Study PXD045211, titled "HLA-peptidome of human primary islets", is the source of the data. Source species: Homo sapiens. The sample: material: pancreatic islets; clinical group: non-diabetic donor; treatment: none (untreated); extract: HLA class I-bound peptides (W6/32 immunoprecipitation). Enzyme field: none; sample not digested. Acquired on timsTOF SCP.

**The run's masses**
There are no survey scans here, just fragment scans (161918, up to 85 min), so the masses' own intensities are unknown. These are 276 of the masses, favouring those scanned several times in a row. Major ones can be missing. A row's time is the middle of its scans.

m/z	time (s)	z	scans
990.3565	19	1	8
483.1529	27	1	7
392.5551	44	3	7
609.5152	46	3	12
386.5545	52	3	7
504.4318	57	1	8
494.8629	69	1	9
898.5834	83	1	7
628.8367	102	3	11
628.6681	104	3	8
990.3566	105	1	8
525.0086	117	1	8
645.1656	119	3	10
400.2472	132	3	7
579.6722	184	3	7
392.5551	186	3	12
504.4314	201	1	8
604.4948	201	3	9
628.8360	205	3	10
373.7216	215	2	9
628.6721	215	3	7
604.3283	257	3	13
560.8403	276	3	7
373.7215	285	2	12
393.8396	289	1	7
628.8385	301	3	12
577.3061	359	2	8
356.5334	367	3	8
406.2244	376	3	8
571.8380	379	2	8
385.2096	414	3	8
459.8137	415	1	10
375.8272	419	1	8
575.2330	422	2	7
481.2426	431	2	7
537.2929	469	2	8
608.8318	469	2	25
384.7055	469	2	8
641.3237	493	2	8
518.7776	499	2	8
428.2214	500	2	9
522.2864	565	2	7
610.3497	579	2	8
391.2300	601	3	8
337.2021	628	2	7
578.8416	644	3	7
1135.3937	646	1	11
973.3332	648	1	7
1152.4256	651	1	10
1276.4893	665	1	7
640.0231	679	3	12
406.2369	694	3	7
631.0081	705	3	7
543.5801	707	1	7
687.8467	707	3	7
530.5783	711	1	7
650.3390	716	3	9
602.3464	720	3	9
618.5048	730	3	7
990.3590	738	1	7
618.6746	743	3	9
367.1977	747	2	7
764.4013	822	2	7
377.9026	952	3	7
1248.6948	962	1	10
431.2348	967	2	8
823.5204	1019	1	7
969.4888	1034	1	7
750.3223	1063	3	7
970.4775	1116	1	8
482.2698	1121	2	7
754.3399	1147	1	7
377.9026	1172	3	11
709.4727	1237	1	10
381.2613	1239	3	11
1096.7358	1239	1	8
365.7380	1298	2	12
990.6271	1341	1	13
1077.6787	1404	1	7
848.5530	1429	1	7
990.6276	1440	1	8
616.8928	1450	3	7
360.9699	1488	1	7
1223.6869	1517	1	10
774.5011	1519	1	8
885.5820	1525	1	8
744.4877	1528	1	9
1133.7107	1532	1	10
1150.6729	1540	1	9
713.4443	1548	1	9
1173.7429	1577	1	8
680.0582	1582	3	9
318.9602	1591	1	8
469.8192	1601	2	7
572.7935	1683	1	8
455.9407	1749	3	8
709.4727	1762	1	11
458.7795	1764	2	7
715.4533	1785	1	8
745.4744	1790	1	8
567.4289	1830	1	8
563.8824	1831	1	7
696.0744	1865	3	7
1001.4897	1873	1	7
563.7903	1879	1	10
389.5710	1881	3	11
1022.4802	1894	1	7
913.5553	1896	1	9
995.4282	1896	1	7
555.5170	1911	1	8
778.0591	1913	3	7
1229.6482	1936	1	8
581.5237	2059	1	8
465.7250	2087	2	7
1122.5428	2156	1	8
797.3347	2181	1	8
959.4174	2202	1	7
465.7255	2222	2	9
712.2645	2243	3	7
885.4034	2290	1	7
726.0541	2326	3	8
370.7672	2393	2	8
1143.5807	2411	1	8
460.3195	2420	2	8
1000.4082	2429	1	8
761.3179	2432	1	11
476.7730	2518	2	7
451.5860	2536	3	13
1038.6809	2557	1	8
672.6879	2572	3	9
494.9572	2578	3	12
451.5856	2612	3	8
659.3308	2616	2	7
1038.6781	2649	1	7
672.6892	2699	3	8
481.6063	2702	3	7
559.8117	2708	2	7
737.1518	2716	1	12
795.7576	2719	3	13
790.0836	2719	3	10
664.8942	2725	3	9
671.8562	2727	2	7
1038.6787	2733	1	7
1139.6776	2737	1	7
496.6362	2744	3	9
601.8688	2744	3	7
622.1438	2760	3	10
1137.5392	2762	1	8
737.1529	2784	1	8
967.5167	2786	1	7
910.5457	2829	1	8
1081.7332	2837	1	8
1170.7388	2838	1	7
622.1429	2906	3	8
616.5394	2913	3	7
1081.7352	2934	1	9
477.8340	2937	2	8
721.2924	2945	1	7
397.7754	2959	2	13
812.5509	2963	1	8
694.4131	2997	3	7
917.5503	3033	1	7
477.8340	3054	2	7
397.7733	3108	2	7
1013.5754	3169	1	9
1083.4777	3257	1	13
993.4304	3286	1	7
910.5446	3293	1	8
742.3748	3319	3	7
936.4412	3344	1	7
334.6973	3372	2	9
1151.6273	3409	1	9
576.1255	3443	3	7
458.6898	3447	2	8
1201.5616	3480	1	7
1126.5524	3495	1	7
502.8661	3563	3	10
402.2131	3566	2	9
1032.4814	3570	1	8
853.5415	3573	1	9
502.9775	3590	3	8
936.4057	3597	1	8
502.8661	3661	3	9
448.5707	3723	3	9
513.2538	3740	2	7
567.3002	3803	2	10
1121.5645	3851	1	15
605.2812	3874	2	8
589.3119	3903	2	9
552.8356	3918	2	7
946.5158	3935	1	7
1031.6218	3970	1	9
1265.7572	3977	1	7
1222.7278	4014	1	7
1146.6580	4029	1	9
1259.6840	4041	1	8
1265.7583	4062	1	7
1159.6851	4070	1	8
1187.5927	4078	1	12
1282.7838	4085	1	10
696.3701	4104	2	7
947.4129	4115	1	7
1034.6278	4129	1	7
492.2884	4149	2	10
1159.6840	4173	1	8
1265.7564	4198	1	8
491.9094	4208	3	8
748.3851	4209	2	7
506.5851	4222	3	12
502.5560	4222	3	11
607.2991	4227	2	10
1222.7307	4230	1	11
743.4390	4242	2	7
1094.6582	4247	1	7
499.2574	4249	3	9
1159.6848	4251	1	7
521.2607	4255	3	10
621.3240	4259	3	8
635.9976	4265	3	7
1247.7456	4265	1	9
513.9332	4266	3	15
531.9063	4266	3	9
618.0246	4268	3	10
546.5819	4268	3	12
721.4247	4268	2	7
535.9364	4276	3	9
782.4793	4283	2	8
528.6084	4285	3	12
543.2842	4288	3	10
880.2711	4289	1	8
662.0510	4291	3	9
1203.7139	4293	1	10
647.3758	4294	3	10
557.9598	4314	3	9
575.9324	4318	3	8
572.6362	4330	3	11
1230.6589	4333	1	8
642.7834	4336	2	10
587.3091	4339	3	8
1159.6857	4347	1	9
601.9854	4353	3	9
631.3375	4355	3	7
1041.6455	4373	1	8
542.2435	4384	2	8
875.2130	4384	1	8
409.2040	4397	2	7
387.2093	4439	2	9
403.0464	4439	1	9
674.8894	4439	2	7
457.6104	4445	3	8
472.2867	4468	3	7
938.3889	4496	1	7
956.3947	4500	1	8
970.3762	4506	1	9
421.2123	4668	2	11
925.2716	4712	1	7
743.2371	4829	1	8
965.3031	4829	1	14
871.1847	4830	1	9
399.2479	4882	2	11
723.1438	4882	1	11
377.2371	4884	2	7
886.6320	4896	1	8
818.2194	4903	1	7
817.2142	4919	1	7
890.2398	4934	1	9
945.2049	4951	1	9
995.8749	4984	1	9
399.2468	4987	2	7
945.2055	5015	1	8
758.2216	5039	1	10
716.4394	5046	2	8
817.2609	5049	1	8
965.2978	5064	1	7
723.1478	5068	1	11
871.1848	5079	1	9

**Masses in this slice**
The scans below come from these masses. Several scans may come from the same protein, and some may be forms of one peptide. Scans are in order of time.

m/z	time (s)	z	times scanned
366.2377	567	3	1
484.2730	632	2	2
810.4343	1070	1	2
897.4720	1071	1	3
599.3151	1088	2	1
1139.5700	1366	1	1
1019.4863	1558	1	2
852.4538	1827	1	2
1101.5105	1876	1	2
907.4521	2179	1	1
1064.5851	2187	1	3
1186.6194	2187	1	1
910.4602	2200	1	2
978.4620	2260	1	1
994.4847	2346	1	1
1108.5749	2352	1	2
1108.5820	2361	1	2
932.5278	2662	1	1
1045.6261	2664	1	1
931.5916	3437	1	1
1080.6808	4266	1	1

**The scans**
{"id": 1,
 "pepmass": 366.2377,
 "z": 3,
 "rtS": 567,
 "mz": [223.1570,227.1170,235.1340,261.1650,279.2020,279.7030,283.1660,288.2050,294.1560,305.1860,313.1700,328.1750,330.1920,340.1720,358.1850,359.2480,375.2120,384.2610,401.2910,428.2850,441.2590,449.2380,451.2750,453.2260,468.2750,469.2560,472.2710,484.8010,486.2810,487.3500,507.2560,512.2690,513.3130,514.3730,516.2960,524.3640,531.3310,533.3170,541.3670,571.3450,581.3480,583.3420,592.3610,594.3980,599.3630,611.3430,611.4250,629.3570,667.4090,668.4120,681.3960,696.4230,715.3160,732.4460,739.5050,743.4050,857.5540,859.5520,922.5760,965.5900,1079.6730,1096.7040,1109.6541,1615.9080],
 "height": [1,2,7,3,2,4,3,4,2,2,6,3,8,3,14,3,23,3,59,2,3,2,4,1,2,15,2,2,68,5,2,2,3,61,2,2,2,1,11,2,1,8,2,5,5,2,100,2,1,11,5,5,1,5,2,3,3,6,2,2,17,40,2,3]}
Rank 1: RSNKPIILR (0.99)
Source protein: Desmoplakin (DSP, P15924)
Assigned peaks: y2 (288.2050), y3 (401.2910), y4 (514.3730), y5 (611.4250), y6 (739.5050), b3 (358.1850), b4 (486.2810), b5 (583.3420), b6 (696.4230), b8 (922.5760), y3-NH3 (384.2610), y5-NH3 (594.3980), b2-NH3 (227.1170), b3-H2O (340.1720), b4-H2O (468.2750), b4-NH3 (469.2560), b4-NH3²⁺ (235.1340), b5-H2O²⁺ (283.1660), a3 (330.1920), parent (1096.7040)

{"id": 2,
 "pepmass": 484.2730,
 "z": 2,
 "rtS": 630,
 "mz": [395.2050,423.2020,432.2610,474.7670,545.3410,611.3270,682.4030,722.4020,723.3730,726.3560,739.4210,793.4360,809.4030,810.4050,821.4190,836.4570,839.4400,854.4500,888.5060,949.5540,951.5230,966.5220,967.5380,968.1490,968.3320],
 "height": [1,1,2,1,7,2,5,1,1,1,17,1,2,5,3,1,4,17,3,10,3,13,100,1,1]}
Rank 1: LDGHLREK (0.99)
Source protein: Desmoplakin (DSP, P15924)
Assigned peaks: y3 (432.2610), y4 (545.3410), y5 (682.4030), y6 (739.4210), y7 (854.4500), b4 (423.2020), b7 (821.4190), y6-NH3 (722.4020), a4 (395.2050), a7 (793.4360), parent (967.5380)

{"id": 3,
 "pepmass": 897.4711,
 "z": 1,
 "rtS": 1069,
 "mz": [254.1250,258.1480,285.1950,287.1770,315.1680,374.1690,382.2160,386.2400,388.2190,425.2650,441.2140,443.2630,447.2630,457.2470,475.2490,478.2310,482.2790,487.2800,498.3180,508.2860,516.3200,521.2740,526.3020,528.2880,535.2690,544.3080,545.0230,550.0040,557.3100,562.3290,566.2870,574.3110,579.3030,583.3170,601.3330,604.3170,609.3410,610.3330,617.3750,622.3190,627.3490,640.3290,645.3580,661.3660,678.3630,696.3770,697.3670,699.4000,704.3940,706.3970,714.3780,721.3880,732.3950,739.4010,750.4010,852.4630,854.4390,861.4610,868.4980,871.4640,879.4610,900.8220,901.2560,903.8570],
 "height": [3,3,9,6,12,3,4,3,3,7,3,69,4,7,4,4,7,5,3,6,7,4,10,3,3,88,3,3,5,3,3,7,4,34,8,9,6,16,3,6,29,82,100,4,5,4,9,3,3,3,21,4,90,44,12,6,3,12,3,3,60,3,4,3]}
Rank 1: SAVGKTTSF (0.99)
Source protein: Mucin-20 (MUC20, Q8N307)
Assigned peaks: y5 (583.3170), y6 (640.3290), y7 (739.4010), b3 (258.1480), b4 (315.1680), b5 (443.2630), b6 (544.3080), b7 (645.3580), b8 (732.3950), y5-NH3 (566.2870), y6-H2O (622.3190), y7-H2O (721.3880), b5-H2O (425.2650), b6-H2O (526.3020), b7-H2O (627.3490), b8-H2O (714.3780), a4 (287.1770), a6 (516.3200), a8 (704.3940), parent-H2O (879.4610), internal VGK (285.1950), internal VGKT (386.2400), internal GKTT (388.2190)

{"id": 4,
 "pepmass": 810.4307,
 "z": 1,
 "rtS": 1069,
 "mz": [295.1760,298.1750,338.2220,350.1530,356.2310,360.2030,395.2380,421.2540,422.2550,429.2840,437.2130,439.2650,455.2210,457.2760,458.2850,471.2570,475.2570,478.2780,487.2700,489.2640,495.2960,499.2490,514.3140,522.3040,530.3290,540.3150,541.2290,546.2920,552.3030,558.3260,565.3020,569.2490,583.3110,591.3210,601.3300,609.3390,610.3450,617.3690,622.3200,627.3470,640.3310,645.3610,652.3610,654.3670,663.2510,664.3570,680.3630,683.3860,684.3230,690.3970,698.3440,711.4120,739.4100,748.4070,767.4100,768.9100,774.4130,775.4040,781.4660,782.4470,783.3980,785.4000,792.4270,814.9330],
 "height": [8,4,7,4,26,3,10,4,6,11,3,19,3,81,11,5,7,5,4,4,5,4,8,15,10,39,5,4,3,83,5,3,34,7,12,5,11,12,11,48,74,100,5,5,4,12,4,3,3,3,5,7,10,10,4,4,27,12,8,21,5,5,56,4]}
Compared with scan 3, the neutral mass is about 87.04 Da lighter. Recurring here: scan 3's y5, y6 and y7. Shifted by that mass: that scan's b5 to 356.2310 (b4 here), b6 to 457.2760 (b5 here), b7 to 558.3260 (b6 here), b8 to 645.3610 (b7 here).
Rank 1: AVGKTTSF (0.90)
Source protein: Mucin-20 (MUC20, Q8N307)
Assigned peaks: y4 (455.2210), y5 (583.3110), y6 (640.3310), y7 (739.4100), b4 (356.2310), b5 (457.2760), b6 (558.3260), b7 (645.3610), y4-H2O (437.2130), y5-H2O (565.3020), y6-H2O (622.3200), b4-H2O (338.2220), b5-H2O (439.2650), b6-H2O (540.3150), b7-H2O (627.3470), a5 (429.2840), a6 (530.3290), a7 (617.3690), parent-H2O (792.4270), b5+i (458.2850)

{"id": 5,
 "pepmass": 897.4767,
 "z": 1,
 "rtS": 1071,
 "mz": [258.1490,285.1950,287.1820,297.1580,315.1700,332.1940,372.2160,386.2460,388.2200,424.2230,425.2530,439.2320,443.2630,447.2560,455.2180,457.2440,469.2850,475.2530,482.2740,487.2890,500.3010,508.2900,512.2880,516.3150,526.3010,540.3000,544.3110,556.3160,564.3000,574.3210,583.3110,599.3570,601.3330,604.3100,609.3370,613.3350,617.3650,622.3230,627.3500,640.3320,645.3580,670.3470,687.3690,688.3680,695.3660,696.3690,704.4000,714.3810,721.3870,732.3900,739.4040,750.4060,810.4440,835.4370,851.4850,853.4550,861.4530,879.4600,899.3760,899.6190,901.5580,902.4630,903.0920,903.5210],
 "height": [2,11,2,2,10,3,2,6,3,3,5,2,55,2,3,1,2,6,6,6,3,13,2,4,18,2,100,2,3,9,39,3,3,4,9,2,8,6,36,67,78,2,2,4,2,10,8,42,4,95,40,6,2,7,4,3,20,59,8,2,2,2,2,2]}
The same precursor as scan 3 and at about the same time. Recurring here: that scan's b4, b5, b6, b7, b8, y5, y6 and y7.
Rank 1: SAVGKTTSF (0.99)
Source protein: Mucin-20 (MUC20, Q8N307)
Assigned peaks: y4 (455.2180), y5 (583.3110), y6 (640.3320), y7 (739.4040), y8 (810.4440), b3 (258.1490), b4 (315.1700), b5 (443.2630), b6 (544.3110), b7 (645.3580), b8 (732.3900), y6-H2O (622.3230), y7-H2O (721.3870), b4-H2O (297.1580), b5-H2O (425.2530), b6-H2O (526.3010), b7-H2O (627.3500), b8-H2O (714.3810), a6 (516.3150), a7 (617.3650), a8 (704.4000), parent-H2O (879.4600), internal VGK (285.1950), internal VGKT (386.2460), internal GKTT (388.2200)

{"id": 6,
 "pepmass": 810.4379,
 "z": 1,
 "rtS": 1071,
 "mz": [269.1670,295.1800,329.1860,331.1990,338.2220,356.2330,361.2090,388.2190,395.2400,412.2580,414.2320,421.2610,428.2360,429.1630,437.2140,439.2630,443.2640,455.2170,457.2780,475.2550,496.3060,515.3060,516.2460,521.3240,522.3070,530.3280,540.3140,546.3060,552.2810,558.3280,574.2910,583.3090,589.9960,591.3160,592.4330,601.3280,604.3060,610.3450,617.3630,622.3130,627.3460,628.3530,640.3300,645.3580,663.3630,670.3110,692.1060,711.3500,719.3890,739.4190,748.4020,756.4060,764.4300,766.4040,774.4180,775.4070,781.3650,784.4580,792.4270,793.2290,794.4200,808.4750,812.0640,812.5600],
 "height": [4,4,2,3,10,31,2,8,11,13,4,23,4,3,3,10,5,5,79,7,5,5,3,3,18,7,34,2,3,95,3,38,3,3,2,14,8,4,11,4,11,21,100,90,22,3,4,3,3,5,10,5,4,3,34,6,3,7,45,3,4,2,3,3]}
Same precursor as scan 4 and at about the same time. The peaks in common include scan 4's b4, b5, b6, b7, y4, y5 and y6.
Rank 1: AVGKTTSF (0.99)
Source protein: Mucin-20 (MUC20, Q8N307)
Assigned peaks: y4 (455.2170), y5 (583.3090), y6 (640.3300), b4 (356.2330), b5 (457.2780), b6 (558.3280), b7 (645.3580), y4-H2O (437.2140), y6-H2O (622.3130), b4-H2O (338.2220), b5-H2O (439.2630), b6-H2O (540.3140), b7-H2O (627.3460), a6 (530.3280), a7 (617.3630), parent-H2O (792.4270), internal KTT (331.1990), internal GKTT (388.2190)

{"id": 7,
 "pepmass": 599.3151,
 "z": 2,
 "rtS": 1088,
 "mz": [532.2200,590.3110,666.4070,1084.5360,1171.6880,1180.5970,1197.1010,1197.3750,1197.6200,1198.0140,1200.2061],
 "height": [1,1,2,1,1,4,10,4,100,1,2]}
Rank 1: ERMDHLRQL (0.60)
Source protein: Desmoplakin (DSP, P15924), if the peptide is right
Assigned peaks: y5 (666.4070), b4 (532.2200), parent-H2O²⁺ (590.3110), parent (1197.6200)

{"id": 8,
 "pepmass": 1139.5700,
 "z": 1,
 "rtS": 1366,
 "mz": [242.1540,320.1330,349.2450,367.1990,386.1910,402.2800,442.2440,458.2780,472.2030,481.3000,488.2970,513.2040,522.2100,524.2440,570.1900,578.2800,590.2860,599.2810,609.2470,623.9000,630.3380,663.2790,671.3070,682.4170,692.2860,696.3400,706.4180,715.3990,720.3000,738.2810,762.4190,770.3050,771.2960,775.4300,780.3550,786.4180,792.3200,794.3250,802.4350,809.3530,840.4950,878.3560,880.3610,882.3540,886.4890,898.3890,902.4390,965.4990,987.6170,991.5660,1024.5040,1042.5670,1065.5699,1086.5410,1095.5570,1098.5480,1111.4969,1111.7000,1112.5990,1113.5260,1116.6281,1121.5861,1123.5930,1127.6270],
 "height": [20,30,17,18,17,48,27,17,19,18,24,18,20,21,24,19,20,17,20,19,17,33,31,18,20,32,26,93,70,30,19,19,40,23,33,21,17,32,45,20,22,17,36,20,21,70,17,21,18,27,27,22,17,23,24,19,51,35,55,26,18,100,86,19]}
Rank 1: SSYSPSEAALK (0.99)
Source protein: Mucin-20 (MUC20, Q8N307)
Assigned peaks: y4 (402.2800), y7 (715.3990), y8 (802.4350), y9 (965.4990), b5 (522.2100), b6 (609.2470), b7 (738.2810), b8 (809.3530), b9 (880.3610), b7-H2O (720.3000), parent-H2O (1121.5861)

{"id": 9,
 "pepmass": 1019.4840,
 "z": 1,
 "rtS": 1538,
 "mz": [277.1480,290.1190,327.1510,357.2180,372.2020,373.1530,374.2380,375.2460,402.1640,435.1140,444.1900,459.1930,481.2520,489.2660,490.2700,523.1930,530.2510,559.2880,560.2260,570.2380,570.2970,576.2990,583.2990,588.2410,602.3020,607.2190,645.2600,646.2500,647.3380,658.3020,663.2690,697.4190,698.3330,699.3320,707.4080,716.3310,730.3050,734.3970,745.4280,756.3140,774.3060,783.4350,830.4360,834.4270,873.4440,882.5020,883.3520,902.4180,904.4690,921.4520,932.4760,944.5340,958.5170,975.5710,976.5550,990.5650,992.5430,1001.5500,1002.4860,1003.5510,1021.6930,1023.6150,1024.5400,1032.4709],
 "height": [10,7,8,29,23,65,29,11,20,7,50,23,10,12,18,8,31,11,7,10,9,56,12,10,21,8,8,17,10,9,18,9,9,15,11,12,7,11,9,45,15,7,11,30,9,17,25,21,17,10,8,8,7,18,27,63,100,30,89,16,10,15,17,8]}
Rank 1: DAWASDQKV (0.99)
Source protein: VPS35 endosomal protein-sorting factor-like (VPS35L, Q7Z3J2)
Assigned peaks: y3 (374.2380), y4 (489.2660), y5 (576.2990), y6 (647.3380), y8 (904.4690), b3 (373.1530), b4 (444.1900), b6 (646.2500), b7 (774.3060), b8 (902.4180), b7-H2O (756.3140), internal ASDQ (402.1640), y3+i (375.2460)

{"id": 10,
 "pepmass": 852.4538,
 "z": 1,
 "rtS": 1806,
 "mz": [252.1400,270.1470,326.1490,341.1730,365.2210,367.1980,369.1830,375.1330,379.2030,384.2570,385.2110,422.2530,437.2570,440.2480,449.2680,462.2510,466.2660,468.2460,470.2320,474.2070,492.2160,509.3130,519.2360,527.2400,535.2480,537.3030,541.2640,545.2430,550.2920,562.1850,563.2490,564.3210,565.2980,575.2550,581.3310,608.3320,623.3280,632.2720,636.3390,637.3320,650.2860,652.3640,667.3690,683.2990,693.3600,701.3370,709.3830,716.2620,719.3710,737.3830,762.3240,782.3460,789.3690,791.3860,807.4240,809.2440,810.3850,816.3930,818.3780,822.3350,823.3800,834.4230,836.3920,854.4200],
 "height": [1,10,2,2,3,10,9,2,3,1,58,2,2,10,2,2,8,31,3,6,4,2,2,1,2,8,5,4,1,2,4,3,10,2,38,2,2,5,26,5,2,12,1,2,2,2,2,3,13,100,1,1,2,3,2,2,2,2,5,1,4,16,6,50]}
Rank 1: AEAPVPATP (0.99)
Source protein: Armadillo repeat-containing X-linked protein 2 (ARMCX2, Q7L311)
Assigned peaks: y4 (385.2110), y6 (581.3310), y7 (652.3640), b4 (369.1830), b5 (468.2460), b6 (565.2980), b7 (636.3390), b8 (737.3830), y3-H2O (270.1470), y4-H2O (367.1980), y5-H2O (466.2660), b8-H2O (719.3710), a5 (440.2480), a6 (537.3030), a8 (709.3830), parent-H2O (834.4230), internal APVP (365.2210), b7+i (637.3320)

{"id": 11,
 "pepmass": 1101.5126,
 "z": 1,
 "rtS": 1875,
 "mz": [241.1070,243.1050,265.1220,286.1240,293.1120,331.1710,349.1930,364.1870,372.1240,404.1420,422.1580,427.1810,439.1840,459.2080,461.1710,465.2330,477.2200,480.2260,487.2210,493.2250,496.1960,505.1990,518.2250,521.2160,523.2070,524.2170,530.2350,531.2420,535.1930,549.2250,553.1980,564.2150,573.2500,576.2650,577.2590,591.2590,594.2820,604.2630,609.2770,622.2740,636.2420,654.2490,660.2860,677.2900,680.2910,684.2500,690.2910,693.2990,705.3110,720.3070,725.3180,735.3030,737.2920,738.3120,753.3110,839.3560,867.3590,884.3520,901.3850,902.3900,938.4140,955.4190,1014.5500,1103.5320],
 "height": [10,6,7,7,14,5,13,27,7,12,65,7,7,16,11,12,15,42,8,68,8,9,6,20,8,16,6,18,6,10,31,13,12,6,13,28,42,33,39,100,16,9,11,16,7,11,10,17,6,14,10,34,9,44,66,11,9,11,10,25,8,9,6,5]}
Rank 1: TVYEEMMAK (0.99)
Source protein: Mitochondrial glycine transporter (SLC25A38, Q96DW6)
Assigned peaks: y3 (349.1930), y4 (480.2260), y5 (609.2770), y6 (738.3120), y7 (901.3850), b3 (364.1870), b4 (493.2250), b5 (622.2740), b6 (753.3110), b7 (884.3520), b8 (955.4190), y5-H2O (591.2590), y6-H2O (720.3070), b5-H2O (604.2630), b6-H2O (735.3030), a4 (465.2330), a5 (594.2820), a6 (725.3180), internal YE-CO (265.1220), internal YE (293.1120), internal YEE-H2O (404.1420), internal YEE (422.1580), internal YEEM (553.1980)

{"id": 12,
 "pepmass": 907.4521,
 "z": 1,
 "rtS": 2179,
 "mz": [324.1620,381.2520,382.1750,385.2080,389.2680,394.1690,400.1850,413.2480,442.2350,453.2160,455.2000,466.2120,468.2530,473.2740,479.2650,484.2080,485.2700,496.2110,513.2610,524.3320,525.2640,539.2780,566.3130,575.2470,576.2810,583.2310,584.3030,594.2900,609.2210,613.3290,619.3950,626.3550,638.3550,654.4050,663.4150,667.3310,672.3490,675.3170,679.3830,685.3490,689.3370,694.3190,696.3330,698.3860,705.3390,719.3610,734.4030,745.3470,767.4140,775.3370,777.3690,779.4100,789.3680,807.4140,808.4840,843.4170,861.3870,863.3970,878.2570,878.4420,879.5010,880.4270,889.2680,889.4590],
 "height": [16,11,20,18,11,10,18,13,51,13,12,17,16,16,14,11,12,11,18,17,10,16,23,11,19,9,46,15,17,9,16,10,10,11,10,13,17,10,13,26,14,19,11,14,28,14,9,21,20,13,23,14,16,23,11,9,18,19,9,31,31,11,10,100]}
Rank 1: LEAQAATGF (0.99)
Source protein: Desmoplakin (DSP, P15924) (or a close relative)
Assigned peaks: y3 (324.1620), y5 (466.2120), y6 (594.2900), b4 (442.2350), b5 (513.2610), b6 (584.3030), b7 (685.3490), y6-H2O (576.2810), y8-NH3 (777.3690), b6-H2O (566.3130), b7-H2O (667.3310), a5 (485.2700), parent-H2O (889.4590), internal EAQA (400.1850)

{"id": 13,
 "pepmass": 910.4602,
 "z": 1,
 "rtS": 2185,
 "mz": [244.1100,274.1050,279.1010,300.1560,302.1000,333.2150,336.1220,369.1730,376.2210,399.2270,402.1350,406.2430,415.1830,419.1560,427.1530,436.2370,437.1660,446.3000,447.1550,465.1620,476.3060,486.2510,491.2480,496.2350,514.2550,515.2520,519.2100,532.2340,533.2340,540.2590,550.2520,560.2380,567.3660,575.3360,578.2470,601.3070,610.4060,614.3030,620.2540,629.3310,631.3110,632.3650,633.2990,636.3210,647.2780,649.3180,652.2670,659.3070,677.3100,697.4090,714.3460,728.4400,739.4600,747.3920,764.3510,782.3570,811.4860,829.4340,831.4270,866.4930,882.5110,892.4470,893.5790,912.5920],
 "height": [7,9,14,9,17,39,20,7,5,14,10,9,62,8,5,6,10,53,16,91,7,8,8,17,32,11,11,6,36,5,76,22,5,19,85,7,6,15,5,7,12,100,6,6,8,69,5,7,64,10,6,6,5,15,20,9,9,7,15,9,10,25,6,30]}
Rank 1: YDGELVSK (0.99)
Source protein: UDP-N-acetylglucosamine transporter (SLC35A3, Q9Y2D2)
Assigned peaks: y3 (333.2150), y4 (446.3000), y5 (575.3360), y6 (632.3650), y7 (747.3920), b2 (279.1010), b3 (336.1220), b4 (465.1620), b5 (578.2470), b6 (677.3100), b7 (764.3510), b4-H2O (447.1550), b5-H2O (560.2380), b6-H2O (659.3070), a4 (437.1660), a5 (550.2520), a6 (649.3180), parent-H2O (892.4470), internal GEL (300.1560), internal DGE (302.1000), internal GELV (399.2270), internal DGEL (415.1830)

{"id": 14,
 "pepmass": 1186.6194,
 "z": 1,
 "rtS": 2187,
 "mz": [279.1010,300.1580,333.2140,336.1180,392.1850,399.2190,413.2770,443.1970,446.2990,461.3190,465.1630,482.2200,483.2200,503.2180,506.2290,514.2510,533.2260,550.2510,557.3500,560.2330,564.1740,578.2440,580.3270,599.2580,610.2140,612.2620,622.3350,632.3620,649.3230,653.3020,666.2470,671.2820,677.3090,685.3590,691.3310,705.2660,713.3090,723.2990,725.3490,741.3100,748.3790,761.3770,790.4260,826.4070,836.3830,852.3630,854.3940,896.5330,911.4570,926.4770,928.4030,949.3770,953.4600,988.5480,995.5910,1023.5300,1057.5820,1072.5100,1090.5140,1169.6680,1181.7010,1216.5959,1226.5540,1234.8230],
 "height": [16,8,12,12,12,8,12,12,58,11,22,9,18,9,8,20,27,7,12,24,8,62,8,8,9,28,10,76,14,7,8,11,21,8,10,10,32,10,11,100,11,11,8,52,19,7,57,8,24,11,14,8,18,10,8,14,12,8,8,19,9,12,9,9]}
Relative to scan 13, this peptide measures about 276.16 Da heavier. Shared peaks include that scan's y3, y4 and y6. Shifted by that mass: scan 13's b4 to 741.3100 (b6 here), b5 to 854.3940 (b7 here), b6 to 953.4600 (b8 here), y7 to 1023.5300 (y9 here).
Rank 1: YIYDGELVSK (0.99)
Source protein: UDP-N-acetylglucosamine transporter (SLC35A3, Q9Y2D2)
Assigned peaks: y3 (333.2140), y4 (446.2990), y6 (632.3620), y9 (1023.5300), b5 (612.2620), b6 (741.3100), b7 (854.3940), b8 (953.4600), b6-H2O (723.2990), b7-H2O (836.3830), a6 (713.3090), a7 (826.4070), internal GEL (300.1580), internal YDG (336.1180), internal IYD (392.1850), internal GELV (399.2190), internal YDGE (465.1630)

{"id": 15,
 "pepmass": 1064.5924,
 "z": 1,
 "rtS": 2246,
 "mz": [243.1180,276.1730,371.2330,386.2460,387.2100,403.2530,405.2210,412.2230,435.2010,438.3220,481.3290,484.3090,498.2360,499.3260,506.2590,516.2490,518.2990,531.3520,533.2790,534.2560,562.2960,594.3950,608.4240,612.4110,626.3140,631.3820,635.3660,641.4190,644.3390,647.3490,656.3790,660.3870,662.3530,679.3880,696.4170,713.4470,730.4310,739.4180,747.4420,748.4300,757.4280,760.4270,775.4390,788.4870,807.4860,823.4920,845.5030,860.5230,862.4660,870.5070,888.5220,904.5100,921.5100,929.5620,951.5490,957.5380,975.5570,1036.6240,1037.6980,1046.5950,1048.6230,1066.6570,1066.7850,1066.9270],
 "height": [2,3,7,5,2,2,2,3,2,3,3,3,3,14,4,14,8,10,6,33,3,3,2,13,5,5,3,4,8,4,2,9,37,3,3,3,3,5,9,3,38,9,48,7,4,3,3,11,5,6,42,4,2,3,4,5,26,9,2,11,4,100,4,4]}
Rank 1: EFKEKLLSA (0.90)
Source protein: Desmoplakin (DSP, P15924)
Assigned peaks: y4 (403.2530), y5 (531.3520), y6 (660.3870), y7 (788.4870), b3 (405.2210), b4 (534.2560), b5 (662.3530), b6 (775.4390), b7 (888.5220), b8 (975.5570), b4-H2O (516.2490), b5-H2O (644.3390), b6-H2O (757.4280), b7-H2O (870.5070), b8-H2O (957.5380), a4 (506.2590), a6 (747.4420), a7 (860.5230), parent-H2O (1046.5950), internal FK (276.1730), internal EKL (371.2330), internal KEK (386.2460), internal EKLL (484.3090), internal KEKL (499.3260)

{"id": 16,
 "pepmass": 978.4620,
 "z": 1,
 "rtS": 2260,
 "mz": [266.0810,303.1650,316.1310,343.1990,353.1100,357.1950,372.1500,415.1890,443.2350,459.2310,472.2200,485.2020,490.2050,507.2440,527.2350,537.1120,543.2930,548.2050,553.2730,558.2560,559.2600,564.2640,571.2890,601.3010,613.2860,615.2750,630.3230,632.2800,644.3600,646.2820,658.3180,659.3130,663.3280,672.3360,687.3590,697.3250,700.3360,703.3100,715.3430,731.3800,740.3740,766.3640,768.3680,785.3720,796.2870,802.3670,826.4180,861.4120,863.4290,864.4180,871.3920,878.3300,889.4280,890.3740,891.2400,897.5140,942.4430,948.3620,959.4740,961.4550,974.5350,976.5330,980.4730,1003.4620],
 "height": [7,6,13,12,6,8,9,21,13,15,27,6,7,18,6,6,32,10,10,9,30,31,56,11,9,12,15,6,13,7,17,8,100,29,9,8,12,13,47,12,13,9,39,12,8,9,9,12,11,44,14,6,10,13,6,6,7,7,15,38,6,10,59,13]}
Rank 1: WEVGVSGSSA (0.99)
Source protein: Mucin-20 (MUC20, Q8N307)
Assigned peaks: y6 (507.2440), y7 (564.2640), y8 (663.3280), b2 (316.1310), b3 (415.1890), b4 (472.2200), b5 (571.2890), b6 (658.3180), b7 (715.3430), b8 (802.3670), b5-H2O (553.2730), b7-H2O (697.3250), b9-H2O (871.3920), a5 (543.2930), a6 (630.3230), internal VGVS (343.1990), b6+i (659.3130)

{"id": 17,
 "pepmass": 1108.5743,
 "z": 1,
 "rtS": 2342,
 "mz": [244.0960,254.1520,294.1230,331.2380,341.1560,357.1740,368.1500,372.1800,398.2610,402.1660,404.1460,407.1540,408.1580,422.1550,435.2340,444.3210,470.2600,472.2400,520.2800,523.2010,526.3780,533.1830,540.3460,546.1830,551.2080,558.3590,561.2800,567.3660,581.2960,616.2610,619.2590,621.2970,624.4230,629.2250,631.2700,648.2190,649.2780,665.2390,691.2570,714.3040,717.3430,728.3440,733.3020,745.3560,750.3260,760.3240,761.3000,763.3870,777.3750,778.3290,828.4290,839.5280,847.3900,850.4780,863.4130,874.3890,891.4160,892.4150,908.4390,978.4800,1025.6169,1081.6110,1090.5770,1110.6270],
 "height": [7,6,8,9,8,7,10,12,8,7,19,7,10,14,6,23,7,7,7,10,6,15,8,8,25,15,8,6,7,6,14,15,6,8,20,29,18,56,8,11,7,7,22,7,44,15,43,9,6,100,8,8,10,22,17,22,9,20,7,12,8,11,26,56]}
Rank 1: EEYENLLKA (0.99)
Source protein: Desmoplakin (DSP, P15924)
Assigned peaks: y3 (331.2380), y4 (444.3210), y5 (558.3590), y7 (850.4780), b3 (422.1550), b4 (551.2080), b5 (665.2390), b6 (778.3290), b7 (891.4160), b4-H2O (533.1830), b5-NH3 (648.2190), b6-H2O (760.3240), b6-NH3 (761.3000), b7-NH3 (874.3890), a4 (523.2010), a6 (750.3260), a7 (863.4130), parent-H2O (1090.5770), internal EN (244.0960), internal ENL (357.1740), internal YEN (407.1540), internal ENLL (470.2600)

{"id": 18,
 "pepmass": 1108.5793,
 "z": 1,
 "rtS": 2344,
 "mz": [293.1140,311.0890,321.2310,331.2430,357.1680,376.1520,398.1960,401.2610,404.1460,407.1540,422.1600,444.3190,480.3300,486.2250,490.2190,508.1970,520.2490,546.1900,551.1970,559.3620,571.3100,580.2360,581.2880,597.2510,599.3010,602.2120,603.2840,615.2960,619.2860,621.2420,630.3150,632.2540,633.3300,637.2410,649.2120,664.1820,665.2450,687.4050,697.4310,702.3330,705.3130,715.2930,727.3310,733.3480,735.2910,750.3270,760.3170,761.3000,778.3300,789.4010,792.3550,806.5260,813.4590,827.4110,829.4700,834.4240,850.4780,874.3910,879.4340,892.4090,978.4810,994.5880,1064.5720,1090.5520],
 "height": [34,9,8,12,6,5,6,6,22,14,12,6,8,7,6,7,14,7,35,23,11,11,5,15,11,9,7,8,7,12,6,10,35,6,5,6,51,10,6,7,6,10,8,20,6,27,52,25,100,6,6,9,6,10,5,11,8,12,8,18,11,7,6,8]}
Same precursor as scan 17 and at about the same time. Recurring here: that scan's b3, b4, b5, b6, y3, y4 and y7.
Rank 1: EEYENLLKA (0.90)
Source protein: Desmoplakin (DSP, P15924)
Assigned peaks: y3 (331.2430), y4 (444.3190), y6 (687.4050), y7 (850.4780), b3 (422.1600), b4 (551.1970), b5 (665.2450), b6 (778.3300), b6-H2O (760.3170), b6-NH3 (761.3000), b7-NH3 (874.3910), a5 (637.2410), a6 (750.3270), parent-H2O (1090.5520), internal YEN (407.1540), internal YENL (520.2490)

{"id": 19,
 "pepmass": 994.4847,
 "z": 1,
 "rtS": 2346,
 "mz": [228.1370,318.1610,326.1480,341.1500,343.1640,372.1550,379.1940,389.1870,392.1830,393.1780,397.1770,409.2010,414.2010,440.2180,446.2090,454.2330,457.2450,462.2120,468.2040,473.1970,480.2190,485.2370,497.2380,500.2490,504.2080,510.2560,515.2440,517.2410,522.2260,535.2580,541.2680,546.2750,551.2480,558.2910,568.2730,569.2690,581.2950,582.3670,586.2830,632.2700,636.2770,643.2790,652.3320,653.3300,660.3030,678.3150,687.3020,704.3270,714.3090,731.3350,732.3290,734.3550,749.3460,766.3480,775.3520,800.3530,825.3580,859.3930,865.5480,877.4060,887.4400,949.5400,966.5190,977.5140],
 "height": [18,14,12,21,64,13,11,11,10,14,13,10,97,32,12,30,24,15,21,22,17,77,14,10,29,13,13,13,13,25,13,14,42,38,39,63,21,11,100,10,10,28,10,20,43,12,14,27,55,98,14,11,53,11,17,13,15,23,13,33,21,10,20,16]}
Rank 1: NLDAATYQV (0.99)
Source protein: UDP-N-acetylglucosamine transporter (SLC35A3, Q9Y2D2)
Assigned peaks: y3 (409.2010), y4 (510.2560), y5 (581.2950), y6 (652.3320), b2 (228.1370), b3 (343.1640), b4 (414.2010), b5 (485.2370), b6 (586.2830), b7 (749.3460), b8 (877.4060), b4-NH3 (397.1770), b5-NH3 (468.2040), b6-H2O (568.2730), b6-NH3 (569.2690), b7-H2O (731.3350), b7-NH3 (732.3290), b8-H2O (859.3930), a5 (457.2450), a6 (558.2910), internal TYQ (393.1780)

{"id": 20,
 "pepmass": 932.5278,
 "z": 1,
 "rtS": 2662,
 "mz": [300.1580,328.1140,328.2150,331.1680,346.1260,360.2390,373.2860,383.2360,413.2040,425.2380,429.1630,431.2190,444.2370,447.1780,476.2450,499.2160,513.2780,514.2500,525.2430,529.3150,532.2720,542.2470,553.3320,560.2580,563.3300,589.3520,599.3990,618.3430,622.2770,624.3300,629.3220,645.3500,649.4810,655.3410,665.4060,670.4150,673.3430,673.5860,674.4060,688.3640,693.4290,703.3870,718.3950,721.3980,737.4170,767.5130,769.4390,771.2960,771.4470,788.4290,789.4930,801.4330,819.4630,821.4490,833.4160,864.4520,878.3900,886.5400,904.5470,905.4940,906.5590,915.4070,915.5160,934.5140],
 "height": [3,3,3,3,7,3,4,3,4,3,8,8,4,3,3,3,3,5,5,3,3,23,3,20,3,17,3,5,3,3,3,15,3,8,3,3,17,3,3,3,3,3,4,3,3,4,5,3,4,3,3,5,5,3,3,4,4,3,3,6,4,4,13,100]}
Rank 1: LTESEIKL (0.95)
Source protein: Translin-associated protein X (TSNAX, Q99598)
Assigned peaks: y3 (373.2860), y5 (589.3520), y6 (718.3950), y7 (819.4630), b4 (431.2190), b5 (560.2580), b6 (673.3430), b7 (801.4330), b4-H2O (413.2040), b5-H2O (542.2470), b6-H2O (655.3410), a6 (645.3500), parent-NH3 (915.5160), internal ESE-H2O (328.1140), internal ESE (346.1260), internal TESE (447.1780)

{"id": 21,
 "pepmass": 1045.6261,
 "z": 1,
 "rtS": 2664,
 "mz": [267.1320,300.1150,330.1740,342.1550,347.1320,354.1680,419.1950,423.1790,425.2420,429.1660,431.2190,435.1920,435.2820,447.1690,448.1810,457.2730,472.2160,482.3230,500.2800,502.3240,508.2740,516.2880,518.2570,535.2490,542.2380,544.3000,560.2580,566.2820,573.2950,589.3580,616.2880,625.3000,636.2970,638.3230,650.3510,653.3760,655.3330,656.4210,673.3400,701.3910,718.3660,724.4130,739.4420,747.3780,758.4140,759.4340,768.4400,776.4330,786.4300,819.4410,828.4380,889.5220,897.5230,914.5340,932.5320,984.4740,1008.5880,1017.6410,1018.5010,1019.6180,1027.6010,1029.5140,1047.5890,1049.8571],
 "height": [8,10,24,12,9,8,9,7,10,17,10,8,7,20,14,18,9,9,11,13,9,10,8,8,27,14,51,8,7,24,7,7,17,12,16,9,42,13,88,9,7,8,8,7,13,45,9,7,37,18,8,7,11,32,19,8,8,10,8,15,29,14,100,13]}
Against scan 20, this peptide measures about 113.10 Da heavier. Recurring here: that scan's y5. Moved by the same mass: that scan's b5 to 673.3400 (b6 here), b6 to 786.4300 (b7 here), b7 to 914.5340 (b8 here).
Rank 1: ILTESEIKL (0.99)
Source protein: Translin-associated protein X (TSNAX, Q99598)
Assigned peaks: y4 (502.3240), y5 (589.3580), y7 (819.4410), y8 (932.5320), b4 (457.2730), b5 (544.3000), b6 (673.3400), b7 (786.4300), b8 (914.5340), b6-H2O (655.3330), parent-H2O (1027.6010), internal LTES (431.2190), internal TESE (447.1690)

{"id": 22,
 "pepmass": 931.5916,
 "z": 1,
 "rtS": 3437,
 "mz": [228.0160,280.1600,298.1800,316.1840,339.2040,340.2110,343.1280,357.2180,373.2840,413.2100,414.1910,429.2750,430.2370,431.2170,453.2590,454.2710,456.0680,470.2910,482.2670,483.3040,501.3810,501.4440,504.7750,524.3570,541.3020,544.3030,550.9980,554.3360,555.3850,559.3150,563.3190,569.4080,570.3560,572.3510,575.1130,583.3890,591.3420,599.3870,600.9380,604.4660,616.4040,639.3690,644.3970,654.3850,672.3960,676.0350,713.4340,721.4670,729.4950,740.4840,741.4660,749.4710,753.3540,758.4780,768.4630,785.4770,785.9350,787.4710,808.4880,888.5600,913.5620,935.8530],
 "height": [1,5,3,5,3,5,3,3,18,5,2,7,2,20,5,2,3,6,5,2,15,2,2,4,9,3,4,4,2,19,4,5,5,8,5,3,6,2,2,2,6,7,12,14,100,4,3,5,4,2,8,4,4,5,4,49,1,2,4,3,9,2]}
Rank 1: TTLDKLLK (0.99)
Source protein: Desmoplakin (DSP, P15924)
Assigned peaks: y3 (373.2840), y4 (501.3810), y5 (616.4040), y6 (729.4950), b3 (316.1840), b4 (431.2170), b5 (559.3150), b6 (672.3960), b7 (785.4770), y5-NH3 (599.3870), b4-H2O (413.2100), b5-H2O (541.3020), b6-H2O (654.3850), b7-NH3 (768.4630), a6 (644.3970), parent-H2O (913.5620), internal LDK (357.2180)

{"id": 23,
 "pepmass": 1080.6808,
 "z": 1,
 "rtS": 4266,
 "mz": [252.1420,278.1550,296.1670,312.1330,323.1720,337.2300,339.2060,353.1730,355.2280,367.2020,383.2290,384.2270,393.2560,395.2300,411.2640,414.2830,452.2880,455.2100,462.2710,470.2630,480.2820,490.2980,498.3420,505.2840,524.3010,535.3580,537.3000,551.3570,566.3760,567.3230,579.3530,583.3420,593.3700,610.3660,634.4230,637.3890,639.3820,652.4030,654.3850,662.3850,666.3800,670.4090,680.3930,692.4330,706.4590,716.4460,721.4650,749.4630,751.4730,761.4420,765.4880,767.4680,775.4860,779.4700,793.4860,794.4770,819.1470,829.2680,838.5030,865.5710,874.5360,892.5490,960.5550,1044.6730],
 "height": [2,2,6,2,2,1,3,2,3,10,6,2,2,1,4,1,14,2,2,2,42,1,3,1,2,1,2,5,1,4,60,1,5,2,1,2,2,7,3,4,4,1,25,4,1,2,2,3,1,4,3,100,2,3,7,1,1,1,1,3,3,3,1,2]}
Rank 1: SLLPPTALVGL (0.99)
Source protein: Protein transport protein Sec23A (SEC23A, Q15436)
Assigned peaks: y7 (670.4090), y8 (767.4680), b4 (411.2640), b7 (680.3930), b8 (793.4860), b9 (892.5490), y7-H2O (652.4030), y8-H2O (749.4630), b5-H2O (490.2980), b7-H2O (662.3850), b8-H2O (775.4860), b9-H2O (874.5360), a8 (765.4880), internal PPTA (367.2020), internal PTAL (383.2290), internal PPTAL (480.2820), internal PPTALV (579.3530), internal PTAL+i (384.2270), b8+i (794.4770)

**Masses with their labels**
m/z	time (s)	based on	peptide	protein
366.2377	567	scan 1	RSNKPIILR	DSP
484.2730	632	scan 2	LDGHLREK	DSP
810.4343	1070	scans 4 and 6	AVGKTTSF	MUC20
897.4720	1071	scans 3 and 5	SAVGKTTSF	MUC20
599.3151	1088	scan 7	ERMDHLRQL (uncertain)	DSP, if the peptide is right
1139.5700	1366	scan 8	SSYSPSEAALK	MUC20
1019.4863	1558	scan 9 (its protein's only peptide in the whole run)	DAWASDQKV	VPS35L (rests on one peptide)
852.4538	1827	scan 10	AEAPVPATP	ARMCX2
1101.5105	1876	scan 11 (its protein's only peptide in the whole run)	TVYEEMMAK	SLC25A38 (rests on one peptide)
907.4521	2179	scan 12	LEAQAATGF	DSP (or a close relative)
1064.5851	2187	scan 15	EFKEKLLSA	DSP
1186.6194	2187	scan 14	YIYDGELVSK	SLC35A3
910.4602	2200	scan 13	YDGELVSK	SLC35A3
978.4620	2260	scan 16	WEVGVSGSSA	MUC20
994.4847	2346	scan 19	NLDAATYQV	SLC35A3
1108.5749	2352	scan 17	EEYENLLKA	DSP
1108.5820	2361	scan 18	EEYENLLKA	DSP
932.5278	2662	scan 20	LTESEIKL	TSNAX
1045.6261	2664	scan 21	ILTESEIKL	TSNAX
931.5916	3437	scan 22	TTLDKLLK	DSP
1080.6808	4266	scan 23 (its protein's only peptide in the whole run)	SLLPPTALVGL	SEC23A (rests on one peptide)

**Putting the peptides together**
- Scans 1, 2, 12, 15, 17, 18 and 22: 6 peptides of Desmoplakin (DSP, P15924). These scans cover residues 253-261, 456-464, 1640-1647, 1989-1996, 2292-2300 and 2324-2332 of its 2871 residues. 1 of the peptides could also come from a close relative. Scan 7 may belong here too.
- Scans 3, 4, 5, 6, 8 and 16: 4 peptides of Mucin-20 (MUC20, Q8N307). These scans cover residues 16-25, 558-566 and 572-582 of its 709 residues.
- Scans 13, 14 and 19: 3 peptides of UDP-N-acetylglucosamine transporter (SLC35A3, Q9Y2D2). These scans cover residues 107-115 and 224-233 of its 325 residues.
- Scans 20 and 21: 2 peptides of Translin-associated protein X (TSNAX, Q99598). These scans cover residues 86-94 of its 290 residues.